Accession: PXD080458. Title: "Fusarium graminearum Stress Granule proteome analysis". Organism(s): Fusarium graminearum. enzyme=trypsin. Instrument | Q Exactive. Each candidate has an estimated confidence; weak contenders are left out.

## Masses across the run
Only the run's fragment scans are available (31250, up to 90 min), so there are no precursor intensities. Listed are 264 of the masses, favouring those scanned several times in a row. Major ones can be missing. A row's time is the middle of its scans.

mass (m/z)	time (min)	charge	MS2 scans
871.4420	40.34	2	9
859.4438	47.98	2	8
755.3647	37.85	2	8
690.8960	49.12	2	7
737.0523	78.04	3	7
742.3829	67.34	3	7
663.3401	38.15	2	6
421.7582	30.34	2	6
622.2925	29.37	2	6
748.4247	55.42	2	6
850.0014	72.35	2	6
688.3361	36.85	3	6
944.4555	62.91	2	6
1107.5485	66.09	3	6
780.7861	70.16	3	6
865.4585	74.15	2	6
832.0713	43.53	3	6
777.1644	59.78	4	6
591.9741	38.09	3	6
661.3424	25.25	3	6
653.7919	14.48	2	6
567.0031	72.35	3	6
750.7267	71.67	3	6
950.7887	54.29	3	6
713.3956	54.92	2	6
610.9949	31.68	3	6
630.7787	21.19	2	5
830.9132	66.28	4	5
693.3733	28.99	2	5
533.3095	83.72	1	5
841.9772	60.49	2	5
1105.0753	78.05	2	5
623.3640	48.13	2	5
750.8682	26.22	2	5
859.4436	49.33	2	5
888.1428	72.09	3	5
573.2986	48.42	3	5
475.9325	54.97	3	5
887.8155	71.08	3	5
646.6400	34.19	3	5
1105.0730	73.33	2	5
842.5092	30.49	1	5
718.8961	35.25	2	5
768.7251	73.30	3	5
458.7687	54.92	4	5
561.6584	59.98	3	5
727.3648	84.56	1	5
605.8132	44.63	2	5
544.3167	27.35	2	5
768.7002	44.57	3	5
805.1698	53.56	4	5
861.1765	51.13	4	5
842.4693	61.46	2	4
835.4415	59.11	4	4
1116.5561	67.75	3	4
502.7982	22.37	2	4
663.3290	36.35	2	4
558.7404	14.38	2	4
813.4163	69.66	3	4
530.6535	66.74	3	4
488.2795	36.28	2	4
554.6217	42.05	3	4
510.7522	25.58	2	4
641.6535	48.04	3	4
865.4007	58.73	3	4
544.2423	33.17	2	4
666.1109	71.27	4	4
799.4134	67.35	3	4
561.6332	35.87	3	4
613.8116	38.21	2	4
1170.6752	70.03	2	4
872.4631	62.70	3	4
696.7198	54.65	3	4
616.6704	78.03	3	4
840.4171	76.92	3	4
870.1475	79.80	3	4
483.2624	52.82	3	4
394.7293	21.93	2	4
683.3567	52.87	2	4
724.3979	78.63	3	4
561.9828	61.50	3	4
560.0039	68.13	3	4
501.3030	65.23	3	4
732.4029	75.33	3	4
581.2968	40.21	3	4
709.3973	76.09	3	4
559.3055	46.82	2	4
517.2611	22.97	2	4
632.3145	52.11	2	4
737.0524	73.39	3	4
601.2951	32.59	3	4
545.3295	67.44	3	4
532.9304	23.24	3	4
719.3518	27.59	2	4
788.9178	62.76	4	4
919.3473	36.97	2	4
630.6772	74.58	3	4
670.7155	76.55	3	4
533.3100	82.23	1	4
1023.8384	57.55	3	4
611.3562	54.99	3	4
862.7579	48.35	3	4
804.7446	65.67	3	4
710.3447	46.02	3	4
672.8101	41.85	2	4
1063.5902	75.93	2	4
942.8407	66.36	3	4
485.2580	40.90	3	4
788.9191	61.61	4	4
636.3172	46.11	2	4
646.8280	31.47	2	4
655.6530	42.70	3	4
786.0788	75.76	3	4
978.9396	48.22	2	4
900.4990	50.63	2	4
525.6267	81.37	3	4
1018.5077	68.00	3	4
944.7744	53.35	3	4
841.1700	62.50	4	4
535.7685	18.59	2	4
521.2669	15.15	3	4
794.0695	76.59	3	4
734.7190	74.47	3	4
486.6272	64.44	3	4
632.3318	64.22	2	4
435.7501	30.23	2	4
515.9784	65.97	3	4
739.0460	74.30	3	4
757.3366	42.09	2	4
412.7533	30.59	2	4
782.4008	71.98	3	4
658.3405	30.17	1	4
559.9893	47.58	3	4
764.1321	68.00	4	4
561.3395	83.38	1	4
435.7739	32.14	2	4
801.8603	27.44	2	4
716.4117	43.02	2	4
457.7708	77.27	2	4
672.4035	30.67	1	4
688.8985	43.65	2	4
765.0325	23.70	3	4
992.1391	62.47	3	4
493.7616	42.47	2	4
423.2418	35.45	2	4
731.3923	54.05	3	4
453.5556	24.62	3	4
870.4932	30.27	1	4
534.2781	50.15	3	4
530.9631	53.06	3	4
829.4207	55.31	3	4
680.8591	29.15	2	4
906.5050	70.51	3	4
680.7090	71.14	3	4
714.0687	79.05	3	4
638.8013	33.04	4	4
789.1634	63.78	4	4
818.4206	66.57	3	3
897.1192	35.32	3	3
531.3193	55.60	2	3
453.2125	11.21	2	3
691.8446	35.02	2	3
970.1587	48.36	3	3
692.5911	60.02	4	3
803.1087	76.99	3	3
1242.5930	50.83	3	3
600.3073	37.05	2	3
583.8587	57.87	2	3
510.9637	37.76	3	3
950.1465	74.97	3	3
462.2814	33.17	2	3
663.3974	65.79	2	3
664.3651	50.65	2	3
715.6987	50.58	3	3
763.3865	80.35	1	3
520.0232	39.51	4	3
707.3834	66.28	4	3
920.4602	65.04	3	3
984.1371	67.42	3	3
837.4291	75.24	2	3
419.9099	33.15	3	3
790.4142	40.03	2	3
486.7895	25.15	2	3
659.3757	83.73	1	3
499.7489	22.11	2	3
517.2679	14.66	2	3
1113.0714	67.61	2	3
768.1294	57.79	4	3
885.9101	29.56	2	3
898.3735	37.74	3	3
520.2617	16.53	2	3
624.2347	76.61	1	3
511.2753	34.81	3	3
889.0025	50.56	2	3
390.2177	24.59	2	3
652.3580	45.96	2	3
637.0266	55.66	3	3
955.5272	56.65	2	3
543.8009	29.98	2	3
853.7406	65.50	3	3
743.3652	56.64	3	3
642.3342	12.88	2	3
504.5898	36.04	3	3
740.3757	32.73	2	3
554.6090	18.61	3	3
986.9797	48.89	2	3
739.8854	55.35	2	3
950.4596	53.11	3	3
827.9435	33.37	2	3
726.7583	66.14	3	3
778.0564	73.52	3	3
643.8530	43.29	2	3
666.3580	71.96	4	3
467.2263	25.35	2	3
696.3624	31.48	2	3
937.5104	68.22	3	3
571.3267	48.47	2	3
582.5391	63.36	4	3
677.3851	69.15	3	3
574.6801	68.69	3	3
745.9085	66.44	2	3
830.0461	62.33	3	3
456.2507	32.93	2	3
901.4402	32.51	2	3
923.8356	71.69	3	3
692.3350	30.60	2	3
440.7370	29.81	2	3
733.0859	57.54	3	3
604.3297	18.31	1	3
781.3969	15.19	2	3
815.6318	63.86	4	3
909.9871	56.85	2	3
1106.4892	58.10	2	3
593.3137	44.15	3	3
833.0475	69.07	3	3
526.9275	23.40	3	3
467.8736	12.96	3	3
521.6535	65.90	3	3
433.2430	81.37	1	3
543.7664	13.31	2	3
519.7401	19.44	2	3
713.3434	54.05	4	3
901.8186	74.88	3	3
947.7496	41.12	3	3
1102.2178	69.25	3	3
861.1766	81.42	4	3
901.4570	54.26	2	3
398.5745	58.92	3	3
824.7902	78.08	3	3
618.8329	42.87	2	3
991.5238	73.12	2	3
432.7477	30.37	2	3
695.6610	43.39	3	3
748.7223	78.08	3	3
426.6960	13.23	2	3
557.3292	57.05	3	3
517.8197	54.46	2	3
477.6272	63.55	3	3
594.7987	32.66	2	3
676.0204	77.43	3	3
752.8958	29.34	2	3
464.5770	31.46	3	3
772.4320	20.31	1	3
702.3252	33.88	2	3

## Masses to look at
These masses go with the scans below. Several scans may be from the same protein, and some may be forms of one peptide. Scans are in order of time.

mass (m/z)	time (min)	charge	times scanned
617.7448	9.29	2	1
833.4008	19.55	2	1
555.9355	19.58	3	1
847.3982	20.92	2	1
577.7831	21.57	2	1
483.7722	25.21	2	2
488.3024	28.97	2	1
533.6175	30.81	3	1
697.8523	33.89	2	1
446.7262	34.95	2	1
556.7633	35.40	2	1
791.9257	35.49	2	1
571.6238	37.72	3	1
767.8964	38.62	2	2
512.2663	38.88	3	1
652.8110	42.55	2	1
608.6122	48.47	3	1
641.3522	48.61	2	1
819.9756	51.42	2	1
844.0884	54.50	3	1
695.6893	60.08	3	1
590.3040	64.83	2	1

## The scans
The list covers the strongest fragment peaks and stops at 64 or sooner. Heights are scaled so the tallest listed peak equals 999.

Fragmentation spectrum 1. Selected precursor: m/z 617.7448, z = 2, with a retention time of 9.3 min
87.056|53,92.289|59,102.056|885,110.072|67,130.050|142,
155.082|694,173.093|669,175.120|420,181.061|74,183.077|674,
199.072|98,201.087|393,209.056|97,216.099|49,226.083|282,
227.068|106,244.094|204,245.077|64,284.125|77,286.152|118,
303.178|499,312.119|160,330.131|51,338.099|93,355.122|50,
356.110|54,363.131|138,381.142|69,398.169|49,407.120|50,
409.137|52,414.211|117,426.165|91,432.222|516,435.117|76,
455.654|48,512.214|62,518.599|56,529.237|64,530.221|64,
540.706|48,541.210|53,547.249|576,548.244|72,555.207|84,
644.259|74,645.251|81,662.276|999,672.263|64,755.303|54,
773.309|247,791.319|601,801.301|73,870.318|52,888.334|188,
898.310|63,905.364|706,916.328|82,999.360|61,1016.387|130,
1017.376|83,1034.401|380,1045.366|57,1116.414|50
Best hit: EAENEDDEQR, very strong, 99%
Peak labels:
175.120,y1 +R
303.178,y2 +Q
432.222,y3 +E
547.249,y4 +D
662.276,y5 +D
791.319,y6 +E
905.364,y7 +N
1034.401,y8 +E
201.087,b2 +EA
330.131,b3 +E
286.152,y2-NH3
414.211,y3-H2O
529.237,y4-H2O
530.221,y4-NH3
645.251,y5-NH3
773.309,y6-H2O
888.334,y7-NH3
1016.387,y8-H2O
1017.376,y8-NH3
183.077,b2-H2O
312.119,b3-H2O
426.165,b4-H2O
555.207,b5-H2O
102.056,a1
173.093,a2
216.099,int EN-CO
226.083,int EN-H2O
227.068,int ED-H2O
244.094,int EN
245.077,int ED
87.056,immonium N

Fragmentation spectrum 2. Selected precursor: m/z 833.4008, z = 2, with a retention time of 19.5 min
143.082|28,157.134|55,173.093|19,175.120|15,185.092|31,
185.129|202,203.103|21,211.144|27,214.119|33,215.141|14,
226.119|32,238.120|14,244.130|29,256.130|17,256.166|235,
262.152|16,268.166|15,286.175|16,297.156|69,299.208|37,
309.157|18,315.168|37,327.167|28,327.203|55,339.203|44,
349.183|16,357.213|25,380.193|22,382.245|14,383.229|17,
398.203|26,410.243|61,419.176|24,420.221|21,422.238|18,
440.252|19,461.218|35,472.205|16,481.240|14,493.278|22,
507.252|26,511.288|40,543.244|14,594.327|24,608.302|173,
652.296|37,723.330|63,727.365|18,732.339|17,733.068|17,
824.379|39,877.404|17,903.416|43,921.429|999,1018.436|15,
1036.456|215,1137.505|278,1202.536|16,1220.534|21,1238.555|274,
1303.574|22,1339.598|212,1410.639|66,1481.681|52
Best hit: IAAATTTDPTDTSASSR, very strong, 99%
Peak labels:
175.120,y1 +R
262.152,y2 +S
349.183,y3 +S
420.221,y4 +A
507.252,y5 +S
608.302,y6 +T
723.330,y7 +D
824.379,y8 +T
921.429,y9 +P
461.218,y9²⁺
1036.456,y10 +D
1137.505,y11 +T
1238.555,y12 +T
1339.598,y13 +T
1410.639,y14 +A
1481.681,y15 +A
185.129,b2 +IA
256.166,b3 +A
327.203,b4 +A
903.416,y9-H2O
1220.534,y12-H2O
732.339,y15-H2O²⁺
410.243,b5-H2O
511.288,b6-H2O
727.365,b8-H2O
157.134,a2
299.208,a4
143.082,int AA
173.093,int AT
185.092,int TT-H2O
203.103,int TT
214.119,int AAA
226.119,int AAT-H2O
244.130,int AAT
315.168,int AAAT
419.176,int TTTD

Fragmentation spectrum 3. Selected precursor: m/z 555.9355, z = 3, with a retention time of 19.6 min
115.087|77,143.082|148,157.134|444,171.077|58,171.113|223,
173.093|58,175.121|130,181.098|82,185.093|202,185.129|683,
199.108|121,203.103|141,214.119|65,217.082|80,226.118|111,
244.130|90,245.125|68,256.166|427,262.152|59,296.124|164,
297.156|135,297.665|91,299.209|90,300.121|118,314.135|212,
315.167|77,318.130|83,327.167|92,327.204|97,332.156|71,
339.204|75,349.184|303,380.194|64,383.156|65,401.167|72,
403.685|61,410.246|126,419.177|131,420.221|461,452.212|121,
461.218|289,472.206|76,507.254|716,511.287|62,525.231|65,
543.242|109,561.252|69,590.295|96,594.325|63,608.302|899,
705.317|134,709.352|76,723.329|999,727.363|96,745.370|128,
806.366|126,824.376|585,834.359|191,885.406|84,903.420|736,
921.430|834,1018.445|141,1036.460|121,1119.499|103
Same neutral mass as scan 2, at another charge and at about the same time. Recurring here: scan 2's y4, y5, y6, y7, y8, y9, y9²⁺ and y10.
Best hit: IAAATTTDPTDTSASSR, very strong, 99%
Peak labels:
175.121,y1 +R
262.152,y2 +S
349.184,y3 +S
420.221,y4 +A
507.254,y5 +S
608.302,y6 +T
723.329,y7 +D
824.376,y8 +T
921.430,y9 +P
461.218,y9²⁺
1036.460,y10 +D
185.129,b2 +IA
256.166,b3 +A
327.204,b4 +A
745.370,b8
245.125,y2-NH3
332.156,y3-NH3
590.295,y6-H2O
705.317,y7-H2O
806.366,y8-H2O
403.685,y8-H2O²⁺
903.420,y9-H2O
452.212,y9-H2O²⁺
1018.445,y10-H2O
1119.499,y11-H2O
511.287,b6-H2O
727.363,b8-H2O
157.134,a2
299.209,a4
115.087,int AA-CO
143.082,int AA
171.113,int PT-CO
173.093,int AT
181.098,int PT-H2O
185.093,int TT-H2O
199.108,int PT
203.103,int TT
214.119,int AAA
217.082,int TD
226.118,int AAT-H2O
244.130,int AAT
296.124,int TDP-H2O
300.121,int TTD-H2O
314.135,int TDP
315.167,int AAAT
318.130,int TTD
419.177,int TTTD

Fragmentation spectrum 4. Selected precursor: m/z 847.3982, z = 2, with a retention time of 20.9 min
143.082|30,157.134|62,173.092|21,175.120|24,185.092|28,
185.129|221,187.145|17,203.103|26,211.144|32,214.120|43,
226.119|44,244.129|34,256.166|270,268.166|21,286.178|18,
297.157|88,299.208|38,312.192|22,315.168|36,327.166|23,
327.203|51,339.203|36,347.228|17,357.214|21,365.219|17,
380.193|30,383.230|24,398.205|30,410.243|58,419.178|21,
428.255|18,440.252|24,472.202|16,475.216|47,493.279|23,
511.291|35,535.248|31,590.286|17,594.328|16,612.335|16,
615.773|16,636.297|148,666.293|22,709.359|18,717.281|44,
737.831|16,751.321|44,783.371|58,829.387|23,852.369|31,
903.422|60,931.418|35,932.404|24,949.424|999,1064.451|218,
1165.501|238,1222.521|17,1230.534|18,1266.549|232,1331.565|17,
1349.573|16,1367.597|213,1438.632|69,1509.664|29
Best hit: IAAATTTDPTDTSAS[Formyl]SR, very weak, 30% / IAAATTTDPTDTSASS[Formyl]R, very weak, 30% / IAAATTTDPTDTS[Formyl]ASSR, very weak, 30%
Peak labels (best match):
175.120,y1 +R
535.248,y5
636.297,y6 +T
751.321,y7 +D
852.369,y8 +T
949.424,y9 +P
475.216,y9²⁺
1064.451,y10 +D
1165.501,y11 +T
1266.549,y12 +T
1367.597,y13 +T
1438.632,y14 +A
1509.664,y15 +A
185.129,b2 +IA
256.166,b3 +A
327.203,b4 +A
428.255,b5 +T
931.418,y9-H2O
932.404,y9-NH3
1349.573,y13-H2O
410.243,b5-H2O
511.291,b6-H2O
612.335,b7-H2O
157.134,a2
299.208,a4
143.082,int AA
173.092,int AT
185.092,int TT-H2O
203.103,int TT
214.120,int AAA
226.119,int AAT-H2O
244.129,int AAT
315.168,int AAAT
419.178,int TTTD

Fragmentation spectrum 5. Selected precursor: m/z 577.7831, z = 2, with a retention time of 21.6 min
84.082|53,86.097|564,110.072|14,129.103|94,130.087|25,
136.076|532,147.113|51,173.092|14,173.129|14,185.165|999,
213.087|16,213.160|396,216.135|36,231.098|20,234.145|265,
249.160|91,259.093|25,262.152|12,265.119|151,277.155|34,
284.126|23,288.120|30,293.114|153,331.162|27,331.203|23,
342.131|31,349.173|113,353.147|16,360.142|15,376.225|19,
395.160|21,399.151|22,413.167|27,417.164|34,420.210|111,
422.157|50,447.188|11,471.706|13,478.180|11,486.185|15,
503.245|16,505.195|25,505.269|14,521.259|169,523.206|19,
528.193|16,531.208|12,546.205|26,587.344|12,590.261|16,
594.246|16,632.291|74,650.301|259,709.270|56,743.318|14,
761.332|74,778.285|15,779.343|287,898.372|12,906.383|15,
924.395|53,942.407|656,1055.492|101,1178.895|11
Best hit: VLYEETADSK, very strong, 99%
Peak labels:
147.113,y1 +K
234.145,y2 +S
349.173,y3 +D
420.210,y4 +A
521.259,y5 +T
650.301,y6 +E
779.343,y7 +E
942.407,y8 +Y
471.706,y8²⁺
1055.492,y9 +L
213.160,b2 +VL
376.225,b3 +Y
505.269,b4 +E
129.103,y1-H2O
130.087,y1-NH3
216.135,y2-H2O
331.162,y3-H2O
503.245,y5-H2O
632.291,y6-H2O
761.332,y7-H2O
924.395,y8-H2O
185.165,a2
173.092,int TA
213.087,int ET-H2O
231.098,int ET
249.160,int LY-CO
259.093,int EE
265.119,int YE-CO
277.155,int LY
288.120,int TAD
293.114,int YE
342.131,int EET-H2O
360.142,int EET
417.164,int ETAD
422.157,int YEE
523.206,int YEET
84.082,immonium K-NH3
86.097,immonium L/I
136.076,immonium Y

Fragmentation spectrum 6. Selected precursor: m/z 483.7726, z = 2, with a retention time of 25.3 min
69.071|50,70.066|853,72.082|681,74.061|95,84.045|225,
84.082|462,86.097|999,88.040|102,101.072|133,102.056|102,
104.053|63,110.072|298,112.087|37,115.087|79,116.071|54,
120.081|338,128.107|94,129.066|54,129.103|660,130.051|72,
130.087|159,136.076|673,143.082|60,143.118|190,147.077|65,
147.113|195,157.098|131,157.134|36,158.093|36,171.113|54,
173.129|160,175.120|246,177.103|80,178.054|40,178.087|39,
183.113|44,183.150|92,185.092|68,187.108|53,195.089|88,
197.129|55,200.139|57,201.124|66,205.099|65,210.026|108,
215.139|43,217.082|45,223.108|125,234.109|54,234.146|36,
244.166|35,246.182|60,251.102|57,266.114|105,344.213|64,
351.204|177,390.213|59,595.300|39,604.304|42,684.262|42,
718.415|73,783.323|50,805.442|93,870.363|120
Best hit: unidentified

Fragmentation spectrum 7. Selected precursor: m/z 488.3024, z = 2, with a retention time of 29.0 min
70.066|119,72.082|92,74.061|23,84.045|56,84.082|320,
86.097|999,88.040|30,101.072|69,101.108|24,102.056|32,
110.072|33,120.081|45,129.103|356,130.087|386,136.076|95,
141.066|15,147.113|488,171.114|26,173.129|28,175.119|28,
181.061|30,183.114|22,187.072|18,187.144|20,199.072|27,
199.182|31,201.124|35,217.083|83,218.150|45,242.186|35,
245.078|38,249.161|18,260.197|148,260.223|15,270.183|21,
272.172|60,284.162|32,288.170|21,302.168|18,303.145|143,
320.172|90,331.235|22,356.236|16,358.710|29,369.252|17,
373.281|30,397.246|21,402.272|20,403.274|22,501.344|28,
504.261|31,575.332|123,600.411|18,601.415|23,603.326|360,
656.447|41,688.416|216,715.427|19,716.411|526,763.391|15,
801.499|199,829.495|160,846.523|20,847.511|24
Best hit: YRPSVLLK, very strong, 98%
Peak labels:
147.113,y1 +K
260.197,y2 +L
373.281,y3 +L
320.172,b2 +YR
504.261,b4 +PS
603.326,b5 +V
302.168,b5²⁺
716.411,b6 +L
358.710,b6²⁺
829.495,b7 +L
129.103,y1-H2O
130.087,y1-NH3
242.186,y2-H2O
303.145,b2-NH3
575.332,a5
688.416,a6
801.499,a7
284.162,int PSV
397.246,int PSVL
70.066,immonium P
72.082,immonium V
84.082,immonium K-NH3
86.097,immonium L/I
101.108,immonium K
136.076,immonium Y

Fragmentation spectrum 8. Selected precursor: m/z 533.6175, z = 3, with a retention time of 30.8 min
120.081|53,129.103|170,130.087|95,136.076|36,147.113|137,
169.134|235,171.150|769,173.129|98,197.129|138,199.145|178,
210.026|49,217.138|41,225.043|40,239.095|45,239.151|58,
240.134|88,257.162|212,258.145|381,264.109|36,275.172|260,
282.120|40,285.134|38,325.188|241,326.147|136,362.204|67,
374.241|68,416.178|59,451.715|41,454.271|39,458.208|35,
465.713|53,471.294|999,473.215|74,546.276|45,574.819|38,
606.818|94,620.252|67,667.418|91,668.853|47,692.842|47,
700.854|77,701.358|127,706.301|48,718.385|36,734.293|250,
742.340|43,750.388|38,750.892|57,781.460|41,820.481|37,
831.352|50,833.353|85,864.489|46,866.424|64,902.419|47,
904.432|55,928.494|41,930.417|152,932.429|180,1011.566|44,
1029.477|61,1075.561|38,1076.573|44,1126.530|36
Best hit: VVSTHFM[Oxidation]NPVPVQK, very strong, 99%
Peak labels:
147.113,y1 +K
275.172,y2 +Q
374.241,y3 +V
471.294,y4 +P
667.418,y6 +PV
781.460,y7 +N
928.494,y8 +M[Oxidation]
1075.561,y9 +F
606.818,y10²⁺ +H
700.854,y12²⁺ +ST
750.388,y13²⁺ +V
199.145,b2 +VV
932.429,b8
1029.477,b9 +P
129.103,y1-H2O
130.087,y1-NH3
257.162,y2-H2O
258.145,y2-NH3
454.271,y4-NH3
1011.566,y9-CH4SO
574.819,y10-CH4SO²⁺
668.853,y12-CH4SO²⁺
718.385,y13-CH4SO²⁺
458.208,b8-NH3²⁺
171.150,a2
904.432,a8
169.134,int PV-CO
197.129,int PV
285.134,int HF
325.188,int PVQ
326.147,int STH
473.215,int STHF
120.081,immonium F
701.358,y12²⁺+i
750.892,y13²⁺+i
1076.573,y9+i

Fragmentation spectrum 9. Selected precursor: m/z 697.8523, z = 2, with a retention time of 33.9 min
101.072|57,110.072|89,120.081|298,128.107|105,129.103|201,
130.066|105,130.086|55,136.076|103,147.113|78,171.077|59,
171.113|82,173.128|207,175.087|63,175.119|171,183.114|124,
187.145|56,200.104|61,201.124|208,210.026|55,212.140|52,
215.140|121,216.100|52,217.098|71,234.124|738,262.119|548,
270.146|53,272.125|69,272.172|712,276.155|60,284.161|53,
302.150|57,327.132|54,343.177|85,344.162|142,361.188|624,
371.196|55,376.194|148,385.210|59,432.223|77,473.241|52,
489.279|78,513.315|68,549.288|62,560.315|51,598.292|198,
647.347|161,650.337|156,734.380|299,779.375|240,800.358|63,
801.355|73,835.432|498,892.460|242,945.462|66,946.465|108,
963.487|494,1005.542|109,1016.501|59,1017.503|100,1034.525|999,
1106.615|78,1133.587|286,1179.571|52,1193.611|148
Best hit: NFVAQTSSAISGGR, very strong, 99%
Peak labels:
175.119,y1 +R
376.194,y4 +SGG
489.279,y5 +I
560.315,y6 +A
647.347,y7 +S
734.380,y8 +S
835.432,y9 +T
963.487,y10 +Q
1034.525,y11 +A
1133.587,y12 +V
262.119,b2 +NF
361.188,b3 +V
432.223,b4 +A
946.465,y10-NH3
473.241,y10-H2O²⁺
1017.503,y11-NH3
343.177,b3-H2O
344.162,b3-NH3
234.124,a2
171.113,int VA
200.104,int AQ
101.072,immonium Q
120.081,immonium F
Probably co-isolated: VTSTLLETSSVEK, 2+, precursor 697.37. Ions: y1 147.113, b2 201.124, y2 276.155, y5 549.288, y6 650.337, y7 779.375, y8 892.460, y9 1005.542

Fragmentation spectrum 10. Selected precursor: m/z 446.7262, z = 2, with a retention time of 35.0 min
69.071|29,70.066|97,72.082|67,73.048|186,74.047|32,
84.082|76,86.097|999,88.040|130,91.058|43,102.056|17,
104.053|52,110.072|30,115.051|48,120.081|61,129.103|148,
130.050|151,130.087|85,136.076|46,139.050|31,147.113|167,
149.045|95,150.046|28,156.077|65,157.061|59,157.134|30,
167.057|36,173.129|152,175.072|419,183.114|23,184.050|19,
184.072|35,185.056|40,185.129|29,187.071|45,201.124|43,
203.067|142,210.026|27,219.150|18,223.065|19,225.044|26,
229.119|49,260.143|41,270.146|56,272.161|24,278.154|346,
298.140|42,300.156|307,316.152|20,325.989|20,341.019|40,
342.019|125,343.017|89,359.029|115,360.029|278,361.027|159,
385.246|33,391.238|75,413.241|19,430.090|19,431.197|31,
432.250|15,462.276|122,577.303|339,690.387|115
Best hit: DSIDAIMK, very strong, 99%
Peak labels:
147.113,y1 +K
278.154,y2 +M
391.238,y3 +I
462.276,y4 +A
577.303,y5 +D
690.387,y6 +I
203.067,b2 +DS
316.152,b3 +I
129.103,y1-H2O
130.087,y1-NH3
260.143,y2-H2O
185.056,b2-H2O
298.140,b3-H2O
88.040,a1
175.072,a2
157.134,int AI-CO
173.129,int SI-CO
183.114,int SI-H2O
185.129,int AI
187.071,int DA
201.124,int SI
229.119,int ID
300.156,int IDA
413.241,int IDAI
431.197,int DAIM
84.082,immonium K-NH3
86.097,immonium L/I
104.053,immonium M

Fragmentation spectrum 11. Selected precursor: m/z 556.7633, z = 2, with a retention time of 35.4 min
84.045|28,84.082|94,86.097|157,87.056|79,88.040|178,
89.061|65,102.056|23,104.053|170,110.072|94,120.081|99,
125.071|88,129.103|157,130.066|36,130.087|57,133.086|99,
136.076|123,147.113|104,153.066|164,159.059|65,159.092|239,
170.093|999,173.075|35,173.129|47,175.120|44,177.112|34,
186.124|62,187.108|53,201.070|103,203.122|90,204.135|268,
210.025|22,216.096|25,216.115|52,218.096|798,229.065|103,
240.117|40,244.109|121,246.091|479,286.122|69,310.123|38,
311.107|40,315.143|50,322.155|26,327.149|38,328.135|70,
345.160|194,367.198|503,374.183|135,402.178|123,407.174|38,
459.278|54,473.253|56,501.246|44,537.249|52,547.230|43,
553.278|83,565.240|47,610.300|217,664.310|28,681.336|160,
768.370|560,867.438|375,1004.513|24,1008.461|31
Best hit: NMVSAGWYGK, very strong, 99%
Peak labels:
147.113,y1 +K
204.135,y2 +G
367.198,y3 +Y
553.278,y4 +W
610.300,y5 +G
681.336,y6 +A
768.370,y7 +S
867.438,y8 +V
246.091,b2 +NM
345.160,b3 +V
129.103,y1-H2O
130.087,y1-NH3
186.124,y2-H2O
187.108,y2-NH3
664.310,y6-NH3
229.065,b2-NH3
327.149,b3-H2O
328.135,b3-NH3
87.056,a1
218.096,a2
216.115,int GW-CO
244.109,int GW
402.178,int SAGW
407.174,int GWY
84.082,immonium K-NH3
104.053,immonium M
136.076,immonium Y
159.092,immonium W

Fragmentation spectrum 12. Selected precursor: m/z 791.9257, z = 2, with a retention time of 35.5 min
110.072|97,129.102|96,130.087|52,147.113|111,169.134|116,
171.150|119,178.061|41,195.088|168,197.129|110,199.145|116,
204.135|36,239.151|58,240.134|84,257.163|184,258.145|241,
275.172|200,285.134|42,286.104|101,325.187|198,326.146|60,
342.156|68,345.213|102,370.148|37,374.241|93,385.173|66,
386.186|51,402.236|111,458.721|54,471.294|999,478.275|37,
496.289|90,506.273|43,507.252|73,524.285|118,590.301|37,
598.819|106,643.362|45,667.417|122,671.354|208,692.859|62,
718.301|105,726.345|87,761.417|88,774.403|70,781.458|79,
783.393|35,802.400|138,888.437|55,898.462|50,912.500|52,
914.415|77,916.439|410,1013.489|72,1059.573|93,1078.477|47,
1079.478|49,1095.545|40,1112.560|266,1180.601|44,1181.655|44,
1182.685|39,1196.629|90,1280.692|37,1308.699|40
Relative to scan 8, the neutral mass is about 15.99 Da lighter. Shared peaks include that scan's b2, y1, y2, y3, y4, y6 and y7. Moved by the same mass, divided by the ion's charge: scan 8's b8 to 916.439, b9 to 1013.489, y8 to 912.500, y9 to 1059.573, y10²⁺ to 598.819.
Best hit: VVSTHFMNPVPVQK, very strong, 99%
Peak labels:
147.113,y1 +K
275.172,y2 +Q
374.241,y3 +V
471.294,y4 +P
667.417,y6 +PV
781.458,y7 +N
912.500,y8 +M
1059.573,y9 +F
1196.629,y10 +H
598.819,y10²⁺
692.859,y12²⁺ +ST
199.145,b2 +VV
524.285,b5 +STH
671.354,b6 +F
802.400,b7 +M
916.439,b8 +N
458.721,b8²⁺
1013.489,b9 +P
507.252,b9²⁺
1112.560,b10 +V
129.102,y1-H2O
130.087,y1-NH3
257.163,y2-H2O
258.145,y2-NH3
590.301,y10-NH3²⁺
506.273,b5-H2O
171.150,a2
496.289,a5
643.362,a6
774.403,a7
888.437,a8
169.134,int PV-CO
197.129,int PV
285.134,int HF
325.187,int PVQ
326.146,int STH
386.186,int THF
110.072,immonium H

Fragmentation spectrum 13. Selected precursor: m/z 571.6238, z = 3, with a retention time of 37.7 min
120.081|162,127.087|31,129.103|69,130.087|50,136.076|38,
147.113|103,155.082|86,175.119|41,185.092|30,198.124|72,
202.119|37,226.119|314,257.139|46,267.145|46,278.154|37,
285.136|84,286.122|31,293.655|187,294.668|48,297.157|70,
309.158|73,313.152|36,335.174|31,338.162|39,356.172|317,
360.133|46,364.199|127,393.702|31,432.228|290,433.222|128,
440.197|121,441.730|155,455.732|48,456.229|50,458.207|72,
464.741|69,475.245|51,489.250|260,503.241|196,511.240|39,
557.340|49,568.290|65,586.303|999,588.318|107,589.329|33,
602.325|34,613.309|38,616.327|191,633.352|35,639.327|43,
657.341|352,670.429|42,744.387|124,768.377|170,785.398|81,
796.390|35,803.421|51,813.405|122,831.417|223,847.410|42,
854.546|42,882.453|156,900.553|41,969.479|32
Best hit: FAHFLQSPQAPGPGMK, very strong, 99%
Peak labels:
147.113,y1 +K
278.154,y2 +M
335.174,y3 +G
432.228,y4 +P
489.250,y5 +G
586.303,y6 +P
293.655,y6²⁺
657.341,y7 +A
785.398,y8 +Q
882.453,y9 +P
441.730,y9²⁺
969.479,y10 +S
356.172,b3 +FAH
503.241,b4 +F
616.327,b5 +L
744.387,b6 +Q
831.417,b7 +S
464.741,b8²⁺ +P
129.103,y1-H2O
130.087,y1-NH3
768.377,y8-NH3
338.162,b3-H2O
813.405,b7-H2O
455.732,b8-H2O²⁺
456.229,b8-NH3²⁺
475.245,a4
803.421,a7
127.087,int PG-CO
155.082,int PG
185.092,int SP
198.124,int PQ-CO
226.119,int PQ
257.139,int HF-CO
285.136,int HF
286.122,int PGM
297.157,int PQA
309.158,int PGPG
313.152,int QSP
440.197,int PGPGM
120.081,immonium F

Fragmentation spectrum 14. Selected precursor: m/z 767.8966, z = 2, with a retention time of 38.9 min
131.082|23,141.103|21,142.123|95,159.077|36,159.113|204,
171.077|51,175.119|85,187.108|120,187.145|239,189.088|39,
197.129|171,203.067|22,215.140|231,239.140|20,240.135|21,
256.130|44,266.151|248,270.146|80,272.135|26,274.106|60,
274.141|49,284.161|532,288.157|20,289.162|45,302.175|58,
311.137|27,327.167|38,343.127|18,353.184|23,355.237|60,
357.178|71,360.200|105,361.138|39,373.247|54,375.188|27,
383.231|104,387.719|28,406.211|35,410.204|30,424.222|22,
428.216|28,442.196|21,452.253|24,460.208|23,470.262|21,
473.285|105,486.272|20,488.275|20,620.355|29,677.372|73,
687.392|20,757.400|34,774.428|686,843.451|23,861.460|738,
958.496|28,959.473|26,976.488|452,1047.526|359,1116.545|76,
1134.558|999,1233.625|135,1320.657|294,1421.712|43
Best hit: ITSVSADSPGFLANR, very strong, 99%
Peak labels:
175.119,y1 +R
289.162,y2 +N
360.200,y3 +A
473.285,y4 +L
620.355,y5 +F
677.372,y6 +G
774.428,y7 +P
387.719,y7²⁺
861.460,y8 +S
976.488,y9 +D
1047.526,y10 +A
1134.558,y11 +S
1233.625,y12 +V
1320.657,y13 +S
1421.712,y14 +T
215.140,b2 +IT
302.175,b3 +S
488.275,b5 +VS
272.135,y2-NH3
757.400,y7-NH3
843.451,y8-H2O
1116.545,y11-H2O
197.129,b2-H2O
284.161,b3-H2O
383.231,b4-H2O
470.262,b5-H2O
187.145,a2
131.082,int SA-CO
159.077,int SA
159.113,int SV-CO
171.077,int TS-H2O
187.108,int SV
189.088,int TS
203.067,int DS
256.130,int SVS-H2O
270.146,int TSV-H2O
274.106,int SAD
274.141,int SVS
288.157,int TSV
361.138,int SADS
375.188,int TSVS
486.272,int PGFLA

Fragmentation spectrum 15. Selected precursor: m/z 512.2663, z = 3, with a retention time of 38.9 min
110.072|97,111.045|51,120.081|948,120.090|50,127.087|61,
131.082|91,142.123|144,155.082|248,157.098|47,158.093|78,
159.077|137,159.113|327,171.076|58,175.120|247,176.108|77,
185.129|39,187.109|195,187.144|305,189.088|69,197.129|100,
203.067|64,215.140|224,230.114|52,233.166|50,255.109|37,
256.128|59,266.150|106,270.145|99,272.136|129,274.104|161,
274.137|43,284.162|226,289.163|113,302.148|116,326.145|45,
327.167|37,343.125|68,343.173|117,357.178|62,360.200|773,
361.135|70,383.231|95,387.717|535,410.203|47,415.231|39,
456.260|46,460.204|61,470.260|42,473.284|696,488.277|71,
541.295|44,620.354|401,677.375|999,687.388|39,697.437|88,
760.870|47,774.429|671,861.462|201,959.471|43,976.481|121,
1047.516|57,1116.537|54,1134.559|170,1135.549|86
The same neutral mass as scan 14, in a different charge state and at about the same time. Recurring here: that scan's y5, y6, y7, y7²⁺, y8, y9, y10 and y11.
Best hit: ITSVSADSPGFLANR, very strong, 99%
Peak labels:
175.120,y1 +R
289.163,y2 +N
360.200,y3 +A
473.284,y4 +L
620.354,y5 +F
677.375,y6 +G
774.429,y7 +P
387.717,y7²⁺
861.462,y8 +S
976.481,y9 +D
1047.516,y10 +A
1134.559,y11 +S
215.140,b2 +IT
488.277,b5 +SVS
158.093,y1-NH3
272.136,y2-NH3
343.173,y3-NH3
456.260,y4-NH3
197.129,b2-H2O
284.162,b3-H2O
383.231,b4-H2O
470.260,b5-H2O
541.295,b6-H2O
187.144,a2
127.087,int PG-CO
131.082,int SA-CO
155.082,int PG
159.077,int SA
159.113,int SV-CO
171.076,int TS-H2O
185.129,int LA
187.109,int SV
189.088,int TS
203.067,int DS
274.104,int SAD
361.135,int SADS
120.081,immonium F

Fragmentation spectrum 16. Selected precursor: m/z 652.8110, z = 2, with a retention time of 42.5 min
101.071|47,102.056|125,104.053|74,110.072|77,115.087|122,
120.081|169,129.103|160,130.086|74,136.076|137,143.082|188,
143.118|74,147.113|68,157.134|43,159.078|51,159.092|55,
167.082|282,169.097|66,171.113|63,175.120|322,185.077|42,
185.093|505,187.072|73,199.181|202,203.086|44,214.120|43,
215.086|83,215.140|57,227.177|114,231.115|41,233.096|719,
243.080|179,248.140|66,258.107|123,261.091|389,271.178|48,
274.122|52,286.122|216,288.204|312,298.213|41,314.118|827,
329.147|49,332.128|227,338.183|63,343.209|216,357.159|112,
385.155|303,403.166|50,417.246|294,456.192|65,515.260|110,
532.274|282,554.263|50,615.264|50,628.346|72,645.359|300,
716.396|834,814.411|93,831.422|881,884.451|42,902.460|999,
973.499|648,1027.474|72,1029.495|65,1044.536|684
Best hit: EMAAADALDEIR, very strong, 99%
Peak labels:
175.120,y1 +R
288.204,y2 +I
417.246,y3 +E
532.274,y4 +D
645.359,y5 +L
716.396,y6 +A
831.422,y7 +D
902.460,y8 +A
973.499,y9 +A
1044.536,y10 +A
261.091,b2 +EM
332.128,b3 +A
403.166,b4 +A
271.178,y2-NH3
884.451,y8-H2O
243.080,b2-H2O
314.118,b3-H2O
385.155,b4-H2O
456.192,b5-H2O
102.056,a1
233.096,a2
115.087,int AA-CO
143.082,int AA
159.078,int AD-CO
187.072,int AD
203.086,int MA
214.120,int AAA
258.107,int AAD
274.122,int MAA
329.147,int AAAD
104.053,immonium M

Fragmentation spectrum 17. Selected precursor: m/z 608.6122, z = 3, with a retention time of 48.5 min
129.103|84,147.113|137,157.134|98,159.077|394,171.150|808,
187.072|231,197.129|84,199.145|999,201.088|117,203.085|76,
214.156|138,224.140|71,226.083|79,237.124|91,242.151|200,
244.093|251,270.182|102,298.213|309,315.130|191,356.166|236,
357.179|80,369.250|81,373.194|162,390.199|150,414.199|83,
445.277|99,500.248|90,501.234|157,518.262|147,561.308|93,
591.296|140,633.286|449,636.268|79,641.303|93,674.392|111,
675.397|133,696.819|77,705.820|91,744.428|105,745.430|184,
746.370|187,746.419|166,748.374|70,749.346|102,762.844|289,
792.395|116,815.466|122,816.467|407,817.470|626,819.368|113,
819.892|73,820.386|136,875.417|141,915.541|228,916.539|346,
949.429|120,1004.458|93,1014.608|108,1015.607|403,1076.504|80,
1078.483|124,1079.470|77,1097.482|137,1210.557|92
Best hit: unassigned

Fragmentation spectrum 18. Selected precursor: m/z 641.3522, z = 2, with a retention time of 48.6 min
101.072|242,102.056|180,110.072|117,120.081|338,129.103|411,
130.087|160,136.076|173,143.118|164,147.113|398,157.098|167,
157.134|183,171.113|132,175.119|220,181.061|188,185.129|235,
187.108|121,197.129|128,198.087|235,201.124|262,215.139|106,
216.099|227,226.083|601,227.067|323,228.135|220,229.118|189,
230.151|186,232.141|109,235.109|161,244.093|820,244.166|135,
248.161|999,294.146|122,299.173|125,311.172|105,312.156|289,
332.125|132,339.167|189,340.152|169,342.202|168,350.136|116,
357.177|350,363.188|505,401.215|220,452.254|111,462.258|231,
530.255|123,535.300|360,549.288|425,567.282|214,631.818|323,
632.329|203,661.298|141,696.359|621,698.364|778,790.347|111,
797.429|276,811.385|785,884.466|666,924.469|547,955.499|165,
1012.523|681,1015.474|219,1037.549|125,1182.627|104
Best hit: VGLGASVYGFVGR, very strong, 99%
Peak labels:
175.119,y1 +R
232.141,y2 +G
535.300,y5 +GFV
698.364,y6 +Y
797.429,y7 +V
884.466,y8 +S
955.499,y9 +A
1012.523,y10 +G
1182.627,y12 +GL
157.098,b2 +VG
129.103,a2
198.087,int GAS-H2O
216.099,int GAS
228.135,int GLG
299.173,int GLGA
120.081,immonium F
136.076,immonium Y
Probably co-isolated: QDILDFSVDTK, 2+, precursor 640.82. Ions: y1 147.113, b2 244.093, y2 248.161, b3 357.177, y3 363.188, y4 462.258, y5 549.288, y6 696.359, y7 811.385, y8 924.469, y9 1037.549

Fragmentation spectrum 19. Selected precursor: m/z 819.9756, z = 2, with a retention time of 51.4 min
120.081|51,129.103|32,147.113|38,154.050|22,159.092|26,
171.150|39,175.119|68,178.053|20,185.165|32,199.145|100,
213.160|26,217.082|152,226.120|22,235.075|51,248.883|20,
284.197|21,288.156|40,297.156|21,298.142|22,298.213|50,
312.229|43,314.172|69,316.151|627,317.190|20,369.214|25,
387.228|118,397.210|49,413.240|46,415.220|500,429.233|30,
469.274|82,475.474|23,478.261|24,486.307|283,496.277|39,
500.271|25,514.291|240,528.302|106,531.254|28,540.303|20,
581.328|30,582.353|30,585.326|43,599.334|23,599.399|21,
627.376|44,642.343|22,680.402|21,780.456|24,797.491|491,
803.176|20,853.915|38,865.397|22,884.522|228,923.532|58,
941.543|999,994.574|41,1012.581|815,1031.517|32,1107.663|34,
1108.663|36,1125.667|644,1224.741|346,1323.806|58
Best hit: TDVVVIAGSPTLPLTR, very strong, 99%
Peak labels:
175.119,y1 +R
486.307,y4 +PLT
797.491,y7 +PTL
884.522,y8 +S
941.543,y9 +G
1012.581,y10 +A
1125.667,y11 +I
1224.741,y12 +V
1323.806,y13 +V
217.082,b2 +TD
316.151,b3 +V
415.220,b4 +V
514.291,b5 +V
627.376,b6 +I
469.274,y4-NH3
780.456,y7-NH3
923.532,y9-H2O
994.574,y10-H2O
1107.663,y11-H2O
298.142,b3-H2O
397.210,b4-H2O
496.277,b5-H2O
680.402,b7-H2O
288.156,a3
387.228,a4
171.150,int VV-CO
185.165,int VI-CO
199.145,int VV
213.160,int VI
284.197,int VIA
298.213,int VVV
312.229,int VVI
314.172,int DVV
413.240,int DVVV
1108.663,y11-H2O+i

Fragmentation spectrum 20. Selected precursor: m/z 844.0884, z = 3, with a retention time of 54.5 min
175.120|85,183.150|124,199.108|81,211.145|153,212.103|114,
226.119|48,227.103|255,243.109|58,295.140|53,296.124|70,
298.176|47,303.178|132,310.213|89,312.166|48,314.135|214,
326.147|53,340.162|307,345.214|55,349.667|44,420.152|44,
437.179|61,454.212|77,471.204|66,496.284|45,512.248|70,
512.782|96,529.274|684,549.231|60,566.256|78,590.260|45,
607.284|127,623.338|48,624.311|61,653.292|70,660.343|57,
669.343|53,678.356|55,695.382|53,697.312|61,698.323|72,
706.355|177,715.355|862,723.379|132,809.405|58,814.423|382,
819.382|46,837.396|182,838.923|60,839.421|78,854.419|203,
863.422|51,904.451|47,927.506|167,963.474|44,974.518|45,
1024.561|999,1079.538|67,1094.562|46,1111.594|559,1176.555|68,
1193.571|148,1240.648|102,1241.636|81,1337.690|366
Best hit: GGPNQGLVMPAGNPESPLVWPEGAR, very strong, 99%
Peak labels:
175.120,y1 +R
303.178,y3 +GA
529.274,y5 +PE
715.355,y6 +W
814.423,y7 +V
927.506,y8 +L
1024.561,y9 +P
512.782,y9²⁺
1111.594,y10 +S
1240.648,y11 +E
1337.690,y12 +P
669.343,y12²⁺
838.923,y16²⁺
904.451,y17²⁺ +M
212.103,b3 +GGP
326.147,b4 +N
454.212,b5 +Q
624.311,b7 +GL
723.379,b8 +V
854.419,b9 +M
1079.538,b12 +PAG
1193.571,b13 +N
512.248,y5-NH3
698.323,y6-NH3
349.667,y6-NH3²⁺
1094.562,y10-NH3
660.343,y12-H2O²⁺
437.179,b5-NH3
607.284,b7-NH3
706.355,b8-NH3
837.396,b9-NH3
1176.555,b13-NH3
695.382,a8
183.150,int PL-CO
199.108,int PE-CO
211.145,int PL
226.119,int PAG
227.103,int PE
243.109,int NQ
296.124,int PES-H2O
298.176,int SPL
310.213,int PLV
314.135,int PES
340.162,int PNQ
566.256,int PAGNPE
623.338,int PESPLV
839.421,y16²⁺+i

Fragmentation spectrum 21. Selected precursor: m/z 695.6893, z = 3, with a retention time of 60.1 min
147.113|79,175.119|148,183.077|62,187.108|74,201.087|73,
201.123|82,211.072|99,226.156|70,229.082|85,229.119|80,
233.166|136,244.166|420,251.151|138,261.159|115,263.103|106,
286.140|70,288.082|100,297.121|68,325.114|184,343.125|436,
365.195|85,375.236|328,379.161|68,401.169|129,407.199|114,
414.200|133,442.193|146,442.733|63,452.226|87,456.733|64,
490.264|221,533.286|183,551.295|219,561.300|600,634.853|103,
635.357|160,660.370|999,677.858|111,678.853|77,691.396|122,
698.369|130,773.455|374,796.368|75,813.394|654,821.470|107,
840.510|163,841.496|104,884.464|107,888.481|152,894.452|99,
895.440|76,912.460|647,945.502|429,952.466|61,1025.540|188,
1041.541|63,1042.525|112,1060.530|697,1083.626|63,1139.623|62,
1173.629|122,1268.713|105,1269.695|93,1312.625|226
Best hit: LHNSVFDVIDGDIVADTVR, very strong, 99%
Peak labels:
175.119,y1 +R
375.236,y3 +TV
490.264,y4 +D
561.300,y5 +A
660.370,y6 +V
773.455,y7 +I
888.481,y8 +D
945.502,y9 +G
1060.530,y10 +D
251.151,b2 +LH
365.195,b3 +N
452.226,b4 +S
551.295,b5 +V
698.369,b6 +F
813.394,b7 +D
407.199,b7²⁺
912.460,b8 +V
456.733,b8²⁺
1025.540,b9 +I
1312.625,b12 +DGD
1042.525,y10-H2O
533.286,b5-H2O
796.368,b7-NH3
894.452,b8-H2O
895.440,b8-NH3
884.464,a8
187.108,int SV
201.123,int TV
229.119,int ID
263.103,int FD
286.140,int IDG
288.082,int DGD
401.169,int IDGD

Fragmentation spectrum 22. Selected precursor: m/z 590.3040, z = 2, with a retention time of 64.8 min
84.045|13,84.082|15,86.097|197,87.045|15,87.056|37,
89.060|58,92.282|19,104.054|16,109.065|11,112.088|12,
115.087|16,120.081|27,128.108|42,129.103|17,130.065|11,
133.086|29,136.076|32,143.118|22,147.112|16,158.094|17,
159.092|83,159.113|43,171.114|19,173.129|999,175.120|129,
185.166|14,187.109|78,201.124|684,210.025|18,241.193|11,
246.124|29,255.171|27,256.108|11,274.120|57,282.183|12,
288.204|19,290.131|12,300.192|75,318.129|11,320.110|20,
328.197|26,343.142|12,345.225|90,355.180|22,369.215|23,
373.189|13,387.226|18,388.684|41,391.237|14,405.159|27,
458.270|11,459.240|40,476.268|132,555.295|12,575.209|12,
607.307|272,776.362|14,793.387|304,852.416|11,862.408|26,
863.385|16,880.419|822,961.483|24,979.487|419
Best hit: SLVSWMMGIR, very strong, 99%
Peak labels:
175.120,y1 +R
288.204,y2 +I
345.225,y3 +G
476.268,y4 +M
607.307,y5 +M
793.387,y6 +W
880.419,y7 +S
979.487,y8 +V
201.124,b2 +SL
300.192,b3 +V
387.226,b4 +S
158.094,y1-NH3
328.197,y3-NH3
459.240,y4-NH3
776.362,y6-NH3
388.684,y6-NH3²⁺
862.408,y7-H2O
863.385,y7-NH3
961.483,y8-H2O
282.183,b3-H2O
369.215,b4-H2O
555.295,b5-H2O
173.129,a2
143.118,int GI-CO
159.113,int VS-CO
171.114,int GI
187.109,int VS
246.124,int SW-CO
256.108,int SW-H2O
274.120,int SW
290.131,int WM-CO
318.129,int WM
320.110,int MMG
355.180,int VSW-H2O
373.189,int VSW
405.159,int SWM
86.097,immonium L/I
104.054,immonium M
112.088,immonium R-NH3
159.092,immonium W

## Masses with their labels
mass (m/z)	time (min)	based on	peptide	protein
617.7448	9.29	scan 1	EAENEDDEQR	Splicing factor YJU2 (A0A4E9EB82)
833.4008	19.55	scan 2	IAAATTTDPTDTSASSR	3-hydroxybutyryl-CoA dehydrogenase (A0A2H3FLK2)
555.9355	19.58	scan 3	IAAATTTDPTDTSASSR	3-hydroxybutyryl-CoA dehydrogenase (A0A2H3FLK2)
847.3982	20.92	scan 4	IAAATTTDPTDTSAS[Formyl]SR (site uncertain)	3-hydroxybutyryl-CoA dehydrogenase (A0A2H3FLK2)
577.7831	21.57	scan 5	VLYEETADSK	3-hydroxybutyryl-CoA dehydrogenase (A0A2H3FLK2)
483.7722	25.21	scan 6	unlabelled	-
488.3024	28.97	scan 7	YRPSVLLK	3-hydroxybutyryl-CoA dehydrogenase (A0A2H3FLK2)
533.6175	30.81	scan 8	VVSTHFM[Oxidation]NPVPVQK	3-hydroxybutyryl-CoA dehydrogenase (A0A2H3FLK2)
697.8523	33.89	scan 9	NFVAQTSSAISGGR	DUF1776-domain-containing protein (A0A2H3G9V7)
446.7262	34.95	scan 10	DSIDAIMK	3-hydroxybutyryl-CoA dehydrogenase (A0A2H3FLK2)
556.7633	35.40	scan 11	NMVSAGWYGK	3-hydroxybutyryl-CoA dehydrogenase (A0A2H3FLK2)
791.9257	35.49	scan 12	VVSTHFMNPVPVQK	3-hydroxybutyryl-CoA dehydrogenase (A0A2H3FLK2)
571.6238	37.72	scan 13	FAHFLQSPQAPGPGMK	DUF1776-domain-containing protein (A0A2H3G9V7)
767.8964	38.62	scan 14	ITSVSADSPGFLANR	3-hydroxybutyryl-CoA dehydrogenase (A0A2H3FLK2)
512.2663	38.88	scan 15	ITSVSADSPGFLANR	3-hydroxybutyryl-CoA dehydrogenase (A0A2H3FLK2)
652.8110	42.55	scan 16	EMAAADALDEIR	Splicing factor YJU2 (A0A4E9EB82)
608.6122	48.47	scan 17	unlabelled	-
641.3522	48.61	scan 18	VGLGASVYGFVGR	DUF1776-domain-containing protein (A0A2H3G9V7)
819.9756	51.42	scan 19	TDVVVIAGSPTLPLTR	DUF1776-domain-containing protein (A0A2H3G9V7)
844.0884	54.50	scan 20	GGPNQGLVMPAGNPESPLVWPEGAR	DUF1776-domain-containing protein (A0A2H3G9V7)
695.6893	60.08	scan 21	LHNSVFDVIDGDIVADTVR	DUF1776-domain-containing protein (A0A2H3G9V7)
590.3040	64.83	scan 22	SLVSWMMGIR	DUF1776-domain-containing protein (A0A2H3G9V7)

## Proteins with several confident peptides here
- Scans 1 and 16: 2 peptides of Splicing factor YJU2 (FUG_LOCUS421365, A0A4E9EB82, Gibberella zeae). These scans cover residues 118-127 and 160-171 of its 269 residues.
- Scans 2, 3, 4, 5, 7, 8, 10, 11, 12, 14 and 15: 7 peptides of 3-hydroxybutyryl-CoA dehydrogenase (FUG_LOCUS104036, A0A2H3FLK2, Gibberella zeae). These scans cover residues 156-186, 214-228, 249-256 and 283-310 of its 319 residues.
- Scans 9, 13, 18, 19, 20, 21 and 22: 7 peptides of DUF1776-domain-containing protein (FUG_LOCUS257939, A0A2H3G9V7, Gibberella zeae). These scans cover residues 120-135, 189-204, 334-358, 364-377, 389-420 and 425-434 of its 496 residues.